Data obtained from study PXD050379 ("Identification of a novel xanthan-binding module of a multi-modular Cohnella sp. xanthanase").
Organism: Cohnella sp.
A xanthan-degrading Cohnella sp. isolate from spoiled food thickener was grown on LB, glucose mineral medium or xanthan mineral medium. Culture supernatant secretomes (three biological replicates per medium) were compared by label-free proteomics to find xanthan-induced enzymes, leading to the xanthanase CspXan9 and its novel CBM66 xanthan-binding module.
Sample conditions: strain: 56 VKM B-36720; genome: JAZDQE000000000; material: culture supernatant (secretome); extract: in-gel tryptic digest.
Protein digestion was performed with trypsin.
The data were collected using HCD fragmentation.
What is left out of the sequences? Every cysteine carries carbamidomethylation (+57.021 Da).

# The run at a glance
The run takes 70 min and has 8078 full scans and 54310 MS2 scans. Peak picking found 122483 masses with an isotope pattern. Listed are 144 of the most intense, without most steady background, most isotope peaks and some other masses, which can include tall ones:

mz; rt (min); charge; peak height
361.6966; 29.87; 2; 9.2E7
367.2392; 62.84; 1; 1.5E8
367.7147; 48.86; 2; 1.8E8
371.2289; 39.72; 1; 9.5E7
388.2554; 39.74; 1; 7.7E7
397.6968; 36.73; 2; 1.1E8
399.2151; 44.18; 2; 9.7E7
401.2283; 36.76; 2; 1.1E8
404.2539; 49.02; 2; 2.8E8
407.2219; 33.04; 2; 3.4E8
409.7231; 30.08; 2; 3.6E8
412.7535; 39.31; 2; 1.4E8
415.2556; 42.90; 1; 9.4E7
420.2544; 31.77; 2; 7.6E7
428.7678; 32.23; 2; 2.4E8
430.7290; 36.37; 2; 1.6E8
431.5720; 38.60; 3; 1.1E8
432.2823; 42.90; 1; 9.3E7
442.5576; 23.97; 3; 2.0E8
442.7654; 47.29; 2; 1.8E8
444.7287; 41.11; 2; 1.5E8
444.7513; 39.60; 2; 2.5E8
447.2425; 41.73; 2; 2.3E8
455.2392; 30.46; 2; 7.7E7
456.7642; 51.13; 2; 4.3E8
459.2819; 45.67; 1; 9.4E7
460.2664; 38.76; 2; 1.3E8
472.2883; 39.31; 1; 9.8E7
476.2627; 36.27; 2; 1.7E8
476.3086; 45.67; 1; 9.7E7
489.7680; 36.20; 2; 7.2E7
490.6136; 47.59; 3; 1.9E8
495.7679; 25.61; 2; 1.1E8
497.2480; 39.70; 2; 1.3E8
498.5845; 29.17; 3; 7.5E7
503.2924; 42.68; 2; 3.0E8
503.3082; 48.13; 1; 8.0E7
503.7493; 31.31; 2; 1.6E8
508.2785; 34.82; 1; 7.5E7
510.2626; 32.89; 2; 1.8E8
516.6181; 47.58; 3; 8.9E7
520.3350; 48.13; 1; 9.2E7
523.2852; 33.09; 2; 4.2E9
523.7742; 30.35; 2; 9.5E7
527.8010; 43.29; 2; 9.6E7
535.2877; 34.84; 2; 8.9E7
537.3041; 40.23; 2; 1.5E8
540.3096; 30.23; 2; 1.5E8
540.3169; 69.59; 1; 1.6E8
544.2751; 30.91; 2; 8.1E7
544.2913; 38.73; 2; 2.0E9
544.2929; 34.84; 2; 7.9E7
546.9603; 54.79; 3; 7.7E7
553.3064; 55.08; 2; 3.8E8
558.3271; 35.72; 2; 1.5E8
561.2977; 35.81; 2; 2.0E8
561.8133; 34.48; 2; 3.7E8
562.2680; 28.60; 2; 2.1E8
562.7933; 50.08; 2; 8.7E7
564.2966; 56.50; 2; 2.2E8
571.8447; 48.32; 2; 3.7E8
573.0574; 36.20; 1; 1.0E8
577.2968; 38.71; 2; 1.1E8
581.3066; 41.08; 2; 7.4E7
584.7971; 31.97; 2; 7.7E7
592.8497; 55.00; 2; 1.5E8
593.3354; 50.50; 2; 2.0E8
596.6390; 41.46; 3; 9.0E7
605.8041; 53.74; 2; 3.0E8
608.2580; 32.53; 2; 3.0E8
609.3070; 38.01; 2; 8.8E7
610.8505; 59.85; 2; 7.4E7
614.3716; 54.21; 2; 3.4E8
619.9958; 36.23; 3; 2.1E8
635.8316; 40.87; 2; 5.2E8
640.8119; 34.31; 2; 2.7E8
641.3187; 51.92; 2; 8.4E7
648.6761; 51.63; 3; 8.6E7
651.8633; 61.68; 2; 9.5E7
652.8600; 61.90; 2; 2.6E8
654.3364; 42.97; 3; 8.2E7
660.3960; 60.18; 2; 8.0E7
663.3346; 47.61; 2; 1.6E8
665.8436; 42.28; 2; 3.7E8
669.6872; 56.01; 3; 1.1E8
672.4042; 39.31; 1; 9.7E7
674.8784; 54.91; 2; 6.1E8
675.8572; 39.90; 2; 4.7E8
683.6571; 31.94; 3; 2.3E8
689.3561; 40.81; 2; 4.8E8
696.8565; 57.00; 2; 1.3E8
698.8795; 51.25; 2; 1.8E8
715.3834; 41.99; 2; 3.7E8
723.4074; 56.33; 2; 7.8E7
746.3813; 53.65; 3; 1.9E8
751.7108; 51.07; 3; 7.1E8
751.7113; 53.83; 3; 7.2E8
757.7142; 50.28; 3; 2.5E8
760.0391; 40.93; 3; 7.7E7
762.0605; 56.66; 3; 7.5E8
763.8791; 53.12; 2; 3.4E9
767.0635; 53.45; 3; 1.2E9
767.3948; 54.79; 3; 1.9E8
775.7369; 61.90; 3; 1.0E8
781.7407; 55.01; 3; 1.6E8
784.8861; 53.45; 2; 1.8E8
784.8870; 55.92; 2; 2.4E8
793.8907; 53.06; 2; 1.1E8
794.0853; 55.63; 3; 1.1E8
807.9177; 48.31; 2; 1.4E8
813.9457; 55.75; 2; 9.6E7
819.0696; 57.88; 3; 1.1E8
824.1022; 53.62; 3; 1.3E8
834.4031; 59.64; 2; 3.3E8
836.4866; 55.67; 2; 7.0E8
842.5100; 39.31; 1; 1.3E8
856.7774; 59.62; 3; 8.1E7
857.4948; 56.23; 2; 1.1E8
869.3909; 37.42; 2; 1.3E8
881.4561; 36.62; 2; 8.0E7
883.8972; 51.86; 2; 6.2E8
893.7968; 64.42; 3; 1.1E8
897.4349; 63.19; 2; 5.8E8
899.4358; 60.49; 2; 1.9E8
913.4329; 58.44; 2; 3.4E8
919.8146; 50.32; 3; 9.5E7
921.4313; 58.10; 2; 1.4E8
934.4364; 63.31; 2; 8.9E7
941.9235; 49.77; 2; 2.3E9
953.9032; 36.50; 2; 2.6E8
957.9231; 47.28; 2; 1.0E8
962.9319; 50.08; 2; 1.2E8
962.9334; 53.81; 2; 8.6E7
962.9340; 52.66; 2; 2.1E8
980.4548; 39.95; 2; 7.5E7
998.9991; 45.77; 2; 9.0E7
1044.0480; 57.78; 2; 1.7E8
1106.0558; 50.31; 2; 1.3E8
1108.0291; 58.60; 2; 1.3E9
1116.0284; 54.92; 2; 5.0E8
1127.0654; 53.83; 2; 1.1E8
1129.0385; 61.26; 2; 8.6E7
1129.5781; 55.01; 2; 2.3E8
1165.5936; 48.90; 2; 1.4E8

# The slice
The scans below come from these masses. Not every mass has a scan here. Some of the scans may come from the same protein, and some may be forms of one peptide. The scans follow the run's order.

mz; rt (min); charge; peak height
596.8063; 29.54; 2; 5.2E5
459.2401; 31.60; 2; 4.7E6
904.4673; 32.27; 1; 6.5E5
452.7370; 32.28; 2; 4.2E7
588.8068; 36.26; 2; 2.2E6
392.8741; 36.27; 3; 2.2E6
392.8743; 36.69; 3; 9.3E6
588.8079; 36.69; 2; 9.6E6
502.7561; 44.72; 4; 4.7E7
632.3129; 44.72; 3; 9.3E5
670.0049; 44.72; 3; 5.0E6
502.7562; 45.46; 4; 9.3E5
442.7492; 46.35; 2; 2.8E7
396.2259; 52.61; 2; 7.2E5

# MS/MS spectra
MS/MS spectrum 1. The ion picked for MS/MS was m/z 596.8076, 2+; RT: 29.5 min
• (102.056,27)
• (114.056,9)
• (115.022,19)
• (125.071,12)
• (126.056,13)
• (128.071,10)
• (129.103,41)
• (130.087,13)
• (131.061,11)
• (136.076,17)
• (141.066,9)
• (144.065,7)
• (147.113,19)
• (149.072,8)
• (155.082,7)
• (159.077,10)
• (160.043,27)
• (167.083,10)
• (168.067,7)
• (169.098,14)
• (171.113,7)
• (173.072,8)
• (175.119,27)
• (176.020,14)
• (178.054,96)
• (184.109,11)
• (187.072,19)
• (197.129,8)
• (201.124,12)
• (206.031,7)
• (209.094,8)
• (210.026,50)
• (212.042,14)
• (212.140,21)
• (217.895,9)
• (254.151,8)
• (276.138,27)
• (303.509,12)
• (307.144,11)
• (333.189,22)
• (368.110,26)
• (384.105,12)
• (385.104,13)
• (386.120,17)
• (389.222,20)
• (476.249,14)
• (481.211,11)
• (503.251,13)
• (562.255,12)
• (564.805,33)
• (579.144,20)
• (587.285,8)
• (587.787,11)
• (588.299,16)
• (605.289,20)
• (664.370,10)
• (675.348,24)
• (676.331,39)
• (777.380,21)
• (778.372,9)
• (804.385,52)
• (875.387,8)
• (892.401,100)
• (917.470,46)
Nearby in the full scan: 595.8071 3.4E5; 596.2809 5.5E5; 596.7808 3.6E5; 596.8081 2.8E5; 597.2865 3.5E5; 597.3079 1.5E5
Peak labels: 175.119 [y1]; 333.189 [y3]; 562.255 [y5]; 675.348 [y6]; 804.385 [y7]; 917.470 [y8]; 276.138 [b2]; 389.222 [b3]; 212.140 [b2-CH4SO]; 564.805 [p-CH4SO 2+]; 102.056 [immonium E]
Peptide call: M(ox)KIELNDGTR
Confidence: very high
From: Glycoside hydrolase family 9 protein (KB449_19600, A0ABT6TK39, Cohnella hashimotonis)

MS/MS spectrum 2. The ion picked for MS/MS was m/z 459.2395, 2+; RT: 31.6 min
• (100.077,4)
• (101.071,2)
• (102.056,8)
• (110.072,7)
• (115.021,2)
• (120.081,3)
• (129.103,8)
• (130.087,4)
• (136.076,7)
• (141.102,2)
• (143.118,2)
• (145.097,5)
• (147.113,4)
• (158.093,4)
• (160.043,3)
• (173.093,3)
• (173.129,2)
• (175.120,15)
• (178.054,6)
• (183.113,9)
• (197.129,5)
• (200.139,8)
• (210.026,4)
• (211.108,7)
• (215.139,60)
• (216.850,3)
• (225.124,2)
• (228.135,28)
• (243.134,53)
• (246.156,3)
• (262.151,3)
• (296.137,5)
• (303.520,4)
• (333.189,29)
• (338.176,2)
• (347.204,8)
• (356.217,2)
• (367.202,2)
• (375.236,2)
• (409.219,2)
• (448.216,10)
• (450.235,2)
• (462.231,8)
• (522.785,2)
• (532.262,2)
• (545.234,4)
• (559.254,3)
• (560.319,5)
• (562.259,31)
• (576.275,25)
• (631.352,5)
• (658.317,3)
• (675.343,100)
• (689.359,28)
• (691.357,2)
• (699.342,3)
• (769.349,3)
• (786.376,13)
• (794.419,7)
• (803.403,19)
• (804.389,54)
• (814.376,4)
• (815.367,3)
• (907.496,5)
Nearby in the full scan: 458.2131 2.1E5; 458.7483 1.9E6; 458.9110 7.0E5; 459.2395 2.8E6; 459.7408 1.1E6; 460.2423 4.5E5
Against scan 1, the neutral mass is about 275.14 Da lighter. Recurring here: scan 1's y1, y3, y5, y6 and y7.
Peak labels: 175.120 [y1]; 333.189 [y3]; 448.216 [y4]; 562.259 [y5]; 675.343 [y6]; 338.176 [y6 2+]; 804.389 [y7]; 243.134 [b2]; 356.217 [b3]; 158.093 [y1-NH3]; 545.234 [y5-NH3]; 658.317 [y6-NH3]; 786.376 [y7-H2O]; 225.124 [b2-H2O]; 215.139 [a2]; 450.235 [p-H2O 2+]; 200.139 [int. LN-CO]; 228.135 [int. LN]; 102.056 [immonium E]
Peptide call: IELNDGTR
Confidence: very high
From: Glycoside hydrolase family 9 protein (KB449_19600, A0ABT6TK39, Cohnella hashimotonis)

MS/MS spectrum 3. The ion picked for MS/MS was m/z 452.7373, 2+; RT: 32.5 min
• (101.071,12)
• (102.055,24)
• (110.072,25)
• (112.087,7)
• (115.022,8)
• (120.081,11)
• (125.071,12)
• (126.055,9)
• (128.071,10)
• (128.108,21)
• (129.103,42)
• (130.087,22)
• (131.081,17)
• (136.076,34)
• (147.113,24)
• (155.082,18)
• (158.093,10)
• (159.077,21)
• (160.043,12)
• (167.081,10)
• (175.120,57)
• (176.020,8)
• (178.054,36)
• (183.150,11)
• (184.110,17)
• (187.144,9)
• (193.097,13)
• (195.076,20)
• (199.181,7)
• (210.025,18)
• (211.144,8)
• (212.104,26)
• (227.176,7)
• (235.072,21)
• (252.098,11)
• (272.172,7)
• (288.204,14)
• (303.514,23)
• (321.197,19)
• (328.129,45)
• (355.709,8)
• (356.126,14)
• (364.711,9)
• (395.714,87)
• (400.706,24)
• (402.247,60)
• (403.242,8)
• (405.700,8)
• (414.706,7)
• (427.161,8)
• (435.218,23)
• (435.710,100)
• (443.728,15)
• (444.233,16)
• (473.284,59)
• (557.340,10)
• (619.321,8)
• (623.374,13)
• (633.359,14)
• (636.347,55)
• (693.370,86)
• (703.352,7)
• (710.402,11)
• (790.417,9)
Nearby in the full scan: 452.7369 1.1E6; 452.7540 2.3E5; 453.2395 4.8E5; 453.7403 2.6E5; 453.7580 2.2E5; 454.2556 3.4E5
Peak labels: 175.120 [y1]; 288.204 [y2]; 402.247 [y3]; 473.284 [y4]; 636.347 [y5]; 693.370 [y6]; 790.417 [y7]; 395.714 [y7 2+]; 212.104 [b2]; 158.093 [y1-NH3]; 619.321 [y5-NH3]; 195.076 [b2-NH3]; 252.098 [b3-NH3]; 184.110 [a2]; 443.728 [p-H2O 2+]; 155.082 [int. PG]; 112.087 [immonium R-NH3]; 136.076 [immonium Y]; 444.233 [p-H2O 2+ 13C]
Peptide call: NPGYANLR
Confidence: very high
From: Glycoside hydrolase family 9 protein (KB449_19600, A0ABT6TK39, Cohnella hashimotonis)

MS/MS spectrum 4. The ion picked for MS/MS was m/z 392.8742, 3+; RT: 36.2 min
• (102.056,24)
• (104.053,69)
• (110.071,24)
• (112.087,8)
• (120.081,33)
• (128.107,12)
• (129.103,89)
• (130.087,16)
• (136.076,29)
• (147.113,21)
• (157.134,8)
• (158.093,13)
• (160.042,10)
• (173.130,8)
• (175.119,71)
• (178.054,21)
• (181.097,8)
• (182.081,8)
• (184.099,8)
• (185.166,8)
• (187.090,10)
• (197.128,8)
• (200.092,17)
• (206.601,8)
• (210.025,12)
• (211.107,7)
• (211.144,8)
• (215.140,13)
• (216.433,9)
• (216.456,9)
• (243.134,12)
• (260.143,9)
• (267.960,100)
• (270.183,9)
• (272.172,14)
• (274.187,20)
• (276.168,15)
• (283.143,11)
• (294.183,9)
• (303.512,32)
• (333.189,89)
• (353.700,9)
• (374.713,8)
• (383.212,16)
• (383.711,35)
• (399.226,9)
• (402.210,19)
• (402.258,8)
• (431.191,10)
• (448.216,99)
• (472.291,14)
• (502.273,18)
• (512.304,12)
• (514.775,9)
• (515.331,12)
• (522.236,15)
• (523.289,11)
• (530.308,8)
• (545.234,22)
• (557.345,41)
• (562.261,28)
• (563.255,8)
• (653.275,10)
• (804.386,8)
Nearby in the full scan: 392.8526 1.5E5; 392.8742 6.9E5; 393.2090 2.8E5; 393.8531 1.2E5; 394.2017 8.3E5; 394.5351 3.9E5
Against scan 1, this peptide measures about 16.00 Da lighter. The peaks in common include scan 1's y1, y3, y5 and y7. Shifted by that mass: that scan's b2 to 260.143.
Peak labels: 175.119 [y1]; 276.168 [y2]; 333.189 [y3]; 448.216 [y4]; 562.261 [y5]; 804.386 [y7]; 523.289 [y9 2+]; 260.143 [b2]; 502.273 [b4]; 158.093 [y1-NH3]; 431.191 [y4-NH3]; 545.234 [y5-NH3]; 514.775 [y9-NH3 2+]; 102.056 [immonium E]; 104.053 [immonium M]; 112.087 [immonium R-NH3]
Peptide call: MKIELNDGTR
Confidence: very high
From: Glycoside hydrolase family 9 protein (KB449_19600, A0ABT6TK39, Cohnella hashimotonis)

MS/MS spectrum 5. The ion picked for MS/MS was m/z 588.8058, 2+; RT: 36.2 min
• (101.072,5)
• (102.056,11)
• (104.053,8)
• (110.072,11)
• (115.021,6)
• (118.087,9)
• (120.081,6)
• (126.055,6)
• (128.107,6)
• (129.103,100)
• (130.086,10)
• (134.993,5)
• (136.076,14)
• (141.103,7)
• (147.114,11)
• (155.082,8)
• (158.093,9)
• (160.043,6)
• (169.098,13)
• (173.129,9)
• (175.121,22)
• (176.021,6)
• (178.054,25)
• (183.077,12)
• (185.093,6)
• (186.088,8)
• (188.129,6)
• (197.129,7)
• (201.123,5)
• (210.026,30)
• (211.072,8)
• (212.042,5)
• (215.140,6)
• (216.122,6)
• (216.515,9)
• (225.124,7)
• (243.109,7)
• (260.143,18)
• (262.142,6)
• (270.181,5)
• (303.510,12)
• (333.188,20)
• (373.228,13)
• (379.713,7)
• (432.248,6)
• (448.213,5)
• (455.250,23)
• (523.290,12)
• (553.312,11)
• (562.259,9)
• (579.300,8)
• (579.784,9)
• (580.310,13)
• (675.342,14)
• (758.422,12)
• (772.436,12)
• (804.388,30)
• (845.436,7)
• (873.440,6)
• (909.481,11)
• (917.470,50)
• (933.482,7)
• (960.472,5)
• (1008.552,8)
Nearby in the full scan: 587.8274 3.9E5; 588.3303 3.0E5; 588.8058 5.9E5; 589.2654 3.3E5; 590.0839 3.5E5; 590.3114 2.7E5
The same neutral mass as scan 4, in a different charge state and at about the same time. The peaks in common include scan 4's b2, y1, y3, y4, y5, y7 and y9 2+.
Peak labels: 175.121 [y1]; 333.188 [y3]; 448.213 [y4]; 562.259 [y5]; 675.342 [y6]; 804.388 [y7]; 917.470 [y8]; 523.290 [y9 2+]; 260.143 [b2]; 373.228 [b3]; 158.093 [y1-NH3]; 102.056 [immonium E]; 104.053 [immonium M]
Peptide call: MKIELNDGTR
Confidence: very high
From: Glycoside hydrolase family 9 protein (KB449_19600, A0ABT6TK39, Cohnella hashimotonis)

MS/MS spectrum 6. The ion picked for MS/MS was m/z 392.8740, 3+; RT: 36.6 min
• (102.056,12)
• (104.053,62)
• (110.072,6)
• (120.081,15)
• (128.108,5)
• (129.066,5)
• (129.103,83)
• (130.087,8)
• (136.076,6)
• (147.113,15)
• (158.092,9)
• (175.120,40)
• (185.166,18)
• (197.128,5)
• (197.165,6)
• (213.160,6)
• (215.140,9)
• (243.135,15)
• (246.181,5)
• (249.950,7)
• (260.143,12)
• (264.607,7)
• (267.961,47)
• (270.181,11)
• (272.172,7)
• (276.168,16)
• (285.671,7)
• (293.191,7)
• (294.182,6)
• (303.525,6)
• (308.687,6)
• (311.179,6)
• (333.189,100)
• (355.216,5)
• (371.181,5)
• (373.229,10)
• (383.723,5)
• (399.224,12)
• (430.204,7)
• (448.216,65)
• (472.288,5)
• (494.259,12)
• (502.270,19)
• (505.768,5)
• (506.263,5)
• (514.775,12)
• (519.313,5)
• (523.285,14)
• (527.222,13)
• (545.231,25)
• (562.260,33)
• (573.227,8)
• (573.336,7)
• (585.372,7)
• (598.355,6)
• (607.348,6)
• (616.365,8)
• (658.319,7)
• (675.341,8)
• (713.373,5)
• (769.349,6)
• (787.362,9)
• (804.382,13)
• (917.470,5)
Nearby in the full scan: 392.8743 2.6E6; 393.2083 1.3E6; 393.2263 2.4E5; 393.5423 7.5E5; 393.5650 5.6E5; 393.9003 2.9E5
The same precursor as scan 4 and at about the same time. Recurring here: scan 4's b4, y1, y2, y3, y4, y5, y7 and y9 2+.
Peak labels: 175.120 [y1]; 276.168 [y2]; 333.189 [y3]; 448.216 [y4]; 562.260 [y5]; 675.341 [y6]; 804.382 [y7]; 917.470 [y8]; 523.285 [y9 2+]; 260.143 [b2]; 373.229 [b3]; 502.270 [b4]; 158.092 [y1-NH3]; 430.204 [y4-H2O]; 545.231 [y5-NH3]; 658.319 [y6-NH3]; 787.362 [y7-NH3]; 514.775 [y9-NH3 2+]; 355.216 [b3-H2O]; 215.140 [int. IE-CO]; 243.135 [int. IE]; 102.056 [immonium E]; 104.053 [immonium M]
Peptide call: MKIELNDGTR
Confidence: very high
From: Glycoside hydrolase family 9 protein (KB449_19600, A0ABT6TK39, Cohnella hashimotonis)

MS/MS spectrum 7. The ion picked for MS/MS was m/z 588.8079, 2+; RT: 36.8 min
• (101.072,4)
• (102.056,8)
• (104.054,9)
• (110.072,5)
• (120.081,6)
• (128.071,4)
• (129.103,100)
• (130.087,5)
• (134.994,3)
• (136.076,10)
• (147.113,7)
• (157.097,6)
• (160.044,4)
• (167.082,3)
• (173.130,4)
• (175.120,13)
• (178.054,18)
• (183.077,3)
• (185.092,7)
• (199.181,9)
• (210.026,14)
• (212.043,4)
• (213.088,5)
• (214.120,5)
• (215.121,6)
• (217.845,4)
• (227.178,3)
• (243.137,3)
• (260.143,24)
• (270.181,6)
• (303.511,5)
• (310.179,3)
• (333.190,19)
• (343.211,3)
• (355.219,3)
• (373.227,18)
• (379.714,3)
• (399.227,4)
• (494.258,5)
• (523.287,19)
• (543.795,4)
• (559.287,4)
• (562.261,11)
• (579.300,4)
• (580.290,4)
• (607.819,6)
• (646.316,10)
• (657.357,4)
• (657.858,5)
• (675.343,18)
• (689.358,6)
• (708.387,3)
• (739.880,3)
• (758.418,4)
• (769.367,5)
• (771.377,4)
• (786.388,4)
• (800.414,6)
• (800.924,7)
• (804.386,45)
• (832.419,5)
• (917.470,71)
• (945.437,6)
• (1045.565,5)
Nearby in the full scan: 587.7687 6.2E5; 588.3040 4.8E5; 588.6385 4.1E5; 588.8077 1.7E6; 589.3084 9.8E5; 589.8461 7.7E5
The same neutral mass as scan 4, at another charge. Recurring here: that scan's b2, y1, y3, y5, y7 and y9 2+.
Peak labels: 175.120 [y1]; 333.190 [y3]; 562.261 [y5]; 675.343 [y6]; 804.386 [y7]; 917.470 [y8]; 1045.565 [y9]; 523.287 [y9 2+]; 260.143 [b2]; 373.227 [b3]; 355.219 [b3-H2O]; 580.290 [p-NH3 2+]; 102.056 [immonium E]; 104.054 [immonium M]
Peptide call: MKIELNDGTR
Confidence: very high
From: Glycoside hydrolase family 9 protein (KB449_19600, A0ABT6TK39, Cohnella hashimotonis)

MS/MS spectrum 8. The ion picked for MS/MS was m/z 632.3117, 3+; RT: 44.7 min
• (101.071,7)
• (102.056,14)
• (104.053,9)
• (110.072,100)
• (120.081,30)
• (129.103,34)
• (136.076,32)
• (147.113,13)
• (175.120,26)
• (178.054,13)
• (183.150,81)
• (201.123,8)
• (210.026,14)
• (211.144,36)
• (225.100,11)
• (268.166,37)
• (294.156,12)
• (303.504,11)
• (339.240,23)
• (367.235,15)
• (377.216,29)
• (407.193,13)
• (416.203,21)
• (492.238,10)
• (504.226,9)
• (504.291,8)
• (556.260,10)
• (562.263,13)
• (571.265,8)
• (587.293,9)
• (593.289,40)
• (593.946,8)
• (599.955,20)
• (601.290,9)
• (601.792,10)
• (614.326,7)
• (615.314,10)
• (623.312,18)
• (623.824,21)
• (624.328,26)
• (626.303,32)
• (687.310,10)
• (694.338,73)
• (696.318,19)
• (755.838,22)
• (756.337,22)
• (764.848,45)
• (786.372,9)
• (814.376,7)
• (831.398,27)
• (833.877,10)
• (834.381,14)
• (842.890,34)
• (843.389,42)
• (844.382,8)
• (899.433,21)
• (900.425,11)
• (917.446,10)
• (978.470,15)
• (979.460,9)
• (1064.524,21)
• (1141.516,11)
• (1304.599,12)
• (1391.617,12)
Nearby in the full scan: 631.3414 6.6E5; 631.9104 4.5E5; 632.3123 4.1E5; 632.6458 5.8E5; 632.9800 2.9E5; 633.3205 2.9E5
Peak labels: 175.120 [y1]; 377.216 [y3]; 492.238 [y4]; 593.289 [y5]; 694.338 [y6]; 831.398 [y7]; 416.203 [y7 2+]; 978.470 [y8]; 1141.516 [y9]; 571.265 [y9 2+]; 1304.599 [y10]; 1391.617 [y11]; 696.318 [y11 2+]; 764.848 [y12 2+]; 814.376 [y13 2+]; 842.890 [y14 2+]; 899.433 [y15 2+]; 599.955 [y15 3+]; 211.144 [b2]; 268.166 [b3]; 367.235 [b4]; 504.291 [b5]; 917.446 [b8]; 1064.524 [b9]; 601.290 [b10 2+]; 407.193 [y7-H2O 2+]; 562.263 [y9-H2O 2+]; 687.310 [y11-H2O 2+]; 755.838 [y12-H2O 2+]; 756.337 [y12-NH3 2+]; 833.877 [y14-H2O 2+]; 834.381 [y14-NH3 2+]; 183.150 [a2]; 339.240 [a4]; 626.303 [p-H2O 3+]; 225.100 [int. HS]; 294.156 [int. GVH]; 110.072 [immonium H]; 120.081 [immonium F]; 136.076 [immonium Y]; 601.792 [b10 2+ 13C]; 843.389 [y14 2+ 13C]
Peptide call: PLGVHSYYFHTTDTTR
Confidence: very high
From: Glycoside hydrolase family 9 protein (KB449_19600, A0ABT6TK39, Cohnella hashimotonis)

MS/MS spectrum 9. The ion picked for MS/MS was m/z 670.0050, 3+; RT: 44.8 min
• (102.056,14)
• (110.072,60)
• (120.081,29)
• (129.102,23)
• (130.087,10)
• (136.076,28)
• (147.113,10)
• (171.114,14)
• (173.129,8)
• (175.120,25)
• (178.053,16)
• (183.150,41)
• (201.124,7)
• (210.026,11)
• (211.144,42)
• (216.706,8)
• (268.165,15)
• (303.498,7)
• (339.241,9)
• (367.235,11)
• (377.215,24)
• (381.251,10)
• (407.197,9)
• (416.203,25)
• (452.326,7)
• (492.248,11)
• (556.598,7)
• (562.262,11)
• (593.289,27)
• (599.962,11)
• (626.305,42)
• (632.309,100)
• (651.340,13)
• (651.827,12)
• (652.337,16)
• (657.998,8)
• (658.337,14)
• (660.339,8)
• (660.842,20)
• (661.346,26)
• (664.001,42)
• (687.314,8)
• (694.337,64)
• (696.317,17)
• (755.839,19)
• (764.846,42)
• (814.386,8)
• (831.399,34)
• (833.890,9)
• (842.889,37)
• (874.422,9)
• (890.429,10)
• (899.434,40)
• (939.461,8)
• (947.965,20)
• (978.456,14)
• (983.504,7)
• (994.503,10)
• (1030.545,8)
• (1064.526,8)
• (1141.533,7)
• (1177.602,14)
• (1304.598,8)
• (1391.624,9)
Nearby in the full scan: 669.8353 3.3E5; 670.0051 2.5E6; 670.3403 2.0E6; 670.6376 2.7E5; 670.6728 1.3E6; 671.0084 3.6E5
Relative to scan 8, this peptide measures about 113.08 Da heavier. The two peak together, so the shorter may have broken off the longer in the ion source. Shared peaks include scan 8's y10, y11, y11 2+, y12 2+, y13 2+, y14 2+, y15 2+ and y15 3+. Shifted by that mass: that scan's b3 to 381.251 (b4 here), b8 to 1030.545 (b9 here), b9 to 1177.602 (b10 here).
Peak labels: 175.120 [y1]; 377.215 [y3]; 492.248 [y4]; 593.289 [y5]; 694.337 [y6]; 831.399 [y7]; 416.203 [y7 2+]; 978.456 [y8]; 1141.533 [y9]; 1304.598 [y10]; 1391.624 [y11]; 696.317 [y11 2+]; 764.846 [y12 2+]; 814.386 [y13 2+]; 842.889 [y14 2+]; 899.434 [y15 2+]; 599.962 [y15 3+]; 947.965 [y16 2+]; 632.309 [y16 3+]; 211.144 [b2]; 381.251 [b4]; 1030.545 [b9]; 1177.602 [b10]; 407.197 [y7-H2O 2+]; 562.262 [y9-H2O 2+]; 687.314 [y11-H2O 2+]; 755.839 [y12-H2O 2+]; 833.890 [y14-H2O 2+]; 890.429 [y15-H2O 2+]; 939.461 [y16-NH3 2+]; 183.150 [a2]; 664.001 [p-H2O 3+]; 171.114 [int. LG]; 268.165 [int. PLG]; 367.235 [int. PLGV]; 110.072 [immonium H]; 120.081 [immonium F]; 136.076 [immonium Y]
Peptide call: LPLGVHSYYFHTTDTTR
Confidence: very high
From: Glycoside hydrolase family 9 protein (KB449_19600, A0ABT6TK39, Cohnella hashimotonis)

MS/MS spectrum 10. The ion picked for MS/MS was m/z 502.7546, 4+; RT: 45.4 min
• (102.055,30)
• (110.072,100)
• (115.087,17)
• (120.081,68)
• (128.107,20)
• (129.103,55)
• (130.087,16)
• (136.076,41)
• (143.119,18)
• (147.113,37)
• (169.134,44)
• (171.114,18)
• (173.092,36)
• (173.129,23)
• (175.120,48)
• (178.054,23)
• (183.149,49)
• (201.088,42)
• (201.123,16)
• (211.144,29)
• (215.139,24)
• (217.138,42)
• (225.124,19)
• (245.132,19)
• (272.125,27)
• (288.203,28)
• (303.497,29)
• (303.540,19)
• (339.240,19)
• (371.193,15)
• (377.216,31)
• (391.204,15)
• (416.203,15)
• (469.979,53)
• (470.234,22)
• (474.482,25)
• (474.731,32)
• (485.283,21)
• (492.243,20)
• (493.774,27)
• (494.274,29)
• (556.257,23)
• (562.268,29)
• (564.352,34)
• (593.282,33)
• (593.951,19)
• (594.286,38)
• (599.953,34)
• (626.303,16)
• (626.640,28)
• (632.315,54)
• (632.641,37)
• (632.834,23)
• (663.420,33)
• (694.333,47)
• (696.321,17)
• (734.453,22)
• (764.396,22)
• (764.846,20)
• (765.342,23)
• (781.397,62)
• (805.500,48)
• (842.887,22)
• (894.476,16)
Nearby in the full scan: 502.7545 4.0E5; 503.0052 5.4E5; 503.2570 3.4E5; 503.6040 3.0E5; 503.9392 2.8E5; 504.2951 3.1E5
Same neutral mass as scan 9, in a different charge state. The peaks in common include that scan's y5, y6, y7 2+, y11 2+, y12 2+, y14 2+, y15 3+ and y16 3+.
Peak labels: 175.120 [y1]; 377.216 [y3]; 492.243 [y4]; 593.282 [y5]; 694.333 [y6]; 416.203 [y7 2+]; 696.321 [y11 2+]; 764.846 [y12 2+]; 842.887 [y14 2+]; 562.268 [y14 3+]; 599.953 [y15 3+]; 632.315 [y16 3+]; 474.482 [y16 4+]; 211.144 [b2]; 183.149 [a2]; 110.072 [immonium H]; 120.081 [immonium F]; 136.076 [immonium Y]; 474.731 [y16 4+ 13C]; 765.342 [y12 2+ 13C]
Peptide call: LPLGVHSYYFHTTDTTR
Confidence: very high
From: Glycoside hydrolase family 9 protein (KB449_19600, A0ABT6TK39, Cohnella hashimotonis)

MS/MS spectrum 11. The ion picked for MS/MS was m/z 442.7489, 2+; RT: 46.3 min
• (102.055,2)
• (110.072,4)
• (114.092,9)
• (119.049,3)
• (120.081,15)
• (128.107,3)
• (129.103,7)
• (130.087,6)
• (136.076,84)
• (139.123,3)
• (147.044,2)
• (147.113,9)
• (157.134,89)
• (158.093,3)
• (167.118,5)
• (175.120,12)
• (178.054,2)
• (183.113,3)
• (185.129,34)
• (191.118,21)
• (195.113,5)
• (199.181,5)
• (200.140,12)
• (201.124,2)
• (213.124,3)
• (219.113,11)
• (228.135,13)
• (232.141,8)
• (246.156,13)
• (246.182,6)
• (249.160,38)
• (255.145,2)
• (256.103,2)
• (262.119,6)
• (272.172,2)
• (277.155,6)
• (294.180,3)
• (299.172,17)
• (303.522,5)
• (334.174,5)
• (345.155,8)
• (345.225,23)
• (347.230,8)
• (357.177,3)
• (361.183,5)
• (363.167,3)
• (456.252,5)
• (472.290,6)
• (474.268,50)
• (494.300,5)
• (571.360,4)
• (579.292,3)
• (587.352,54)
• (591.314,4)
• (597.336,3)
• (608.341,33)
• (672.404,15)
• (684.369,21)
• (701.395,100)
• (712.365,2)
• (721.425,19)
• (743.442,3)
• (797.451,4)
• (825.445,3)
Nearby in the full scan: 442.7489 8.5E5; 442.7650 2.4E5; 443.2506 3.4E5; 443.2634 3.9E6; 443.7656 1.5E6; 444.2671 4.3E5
Peak labels: 147.113 [y1]; 246.182 [y2]; 347.230 [y3]; 494.300 [y4]; 608.341 [y5]; 721.425 [y6]; 277.155 [b2]; 129.103 [y1-H2O]; 130.087 [y1-NH3]; 591.314 [y5-NH3]; 249.160 [a2]; 345.155 [int. NFT-H2O]; 363.167 [int. NFT]; 120.081 [immonium F]; 136.076 [immonium Y]
Peptide call: YLNFTVK
Confidence: high
From: Glycoside hydrolase family 9 protein (KB449_19600, A0ABT6TK39, Cohnella hashimotonis)

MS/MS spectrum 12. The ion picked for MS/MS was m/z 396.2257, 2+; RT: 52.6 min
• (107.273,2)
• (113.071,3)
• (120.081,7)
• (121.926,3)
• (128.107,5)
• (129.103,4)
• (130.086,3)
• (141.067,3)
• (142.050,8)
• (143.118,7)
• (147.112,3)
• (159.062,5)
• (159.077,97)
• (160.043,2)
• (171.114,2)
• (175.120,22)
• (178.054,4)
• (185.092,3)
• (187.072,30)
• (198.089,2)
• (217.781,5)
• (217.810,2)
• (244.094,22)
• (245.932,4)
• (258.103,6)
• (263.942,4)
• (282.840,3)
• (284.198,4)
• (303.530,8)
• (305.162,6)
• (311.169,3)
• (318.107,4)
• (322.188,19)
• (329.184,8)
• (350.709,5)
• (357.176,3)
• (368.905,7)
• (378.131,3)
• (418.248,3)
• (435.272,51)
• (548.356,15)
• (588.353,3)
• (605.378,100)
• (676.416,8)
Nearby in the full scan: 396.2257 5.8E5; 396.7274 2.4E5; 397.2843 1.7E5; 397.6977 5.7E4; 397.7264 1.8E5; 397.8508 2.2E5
Peak labels: 175.120 [y1]; 322.188 [y2]; 435.272 [y3]; 548.356 [y4]; 605.378 [y5]; 676.416 [y6]; 187.072 [b2]; 244.094 [b3]; 357.176 [b4]; 305.162 [y2-NH3]; 418.248 [y3-NH3]; 588.353 [y5-NH3]; 159.077 [a2]; 329.184 [a4]; 143.118 [int. GL-CO]; 171.114 [int. GL]; 284.198 [int. GLL]; 120.081 [immonium F]
Peptide call: DAGLLFR
Confidence: very high
From: Glycoside hydrolase family 9 protein (KB449_19600, A0ABT6TK39, Cohnella hashimotonis)

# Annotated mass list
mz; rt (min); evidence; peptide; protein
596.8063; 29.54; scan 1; M(ox)KIELNDGTR; Glycoside hydrolase family 9 protein (A0ABT6TK39)
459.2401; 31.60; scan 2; IELNDGTR; Glycoside hydrolase family 9 protein (A0ABT6TK39)
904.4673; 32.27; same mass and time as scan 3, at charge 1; NPGYANLR; Glycoside hydrolase family 9 protein (A0ABT6TK39)
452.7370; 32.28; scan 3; NPGYANLR; Glycoside hydrolase family 9 protein (A0ABT6TK39)
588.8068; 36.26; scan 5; MKIELNDGTR; Glycoside hydrolase family 9 protein (A0ABT6TK39)
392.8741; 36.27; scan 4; MKIELNDGTR; Glycoside hydrolase family 9 protein (A0ABT6TK39)
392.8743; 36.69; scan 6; MKIELNDGTR; Glycoside hydrolase family 9 protein (A0ABT6TK39)
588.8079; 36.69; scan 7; MKIELNDGTR; Glycoside hydrolase family 9 protein (A0ABT6TK39)
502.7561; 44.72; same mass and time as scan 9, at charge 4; LPLGVHSYYFHTTDTTR; Glycoside hydrolase family 9 protein (A0ABT6TK39)
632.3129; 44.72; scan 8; PLGVHSYYFHTTDTTR; Glycoside hydrolase family 9 protein (A0ABT6TK39)
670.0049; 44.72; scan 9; LPLGVHSYYFHTTDTTR; Glycoside hydrolase family 9 protein (A0ABT6TK39)
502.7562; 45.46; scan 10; LPLGVHSYYFHTTDTTR; Glycoside hydrolase family 9 protein (A0ABT6TK39)
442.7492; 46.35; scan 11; YLNFTVK; Glycoside hydrolase family 9 protein (A0ABT6TK39)
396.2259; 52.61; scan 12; DAGLLFR; Glycoside hydrolase family 9 protein (A0ABT6TK39)

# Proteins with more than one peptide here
- Scans 1, 2, 3, 4, 5, 6, 7, 8, 9, 10, 11 and 12: 7 peptides of Glycoside hydrolase family 9 protein (KB449_19600, A0ABT6TK39, Cohnella hashimotonis). These scans cover residues 1044-1068, 1202-1218 and 1300-1306 of its 1406 residues.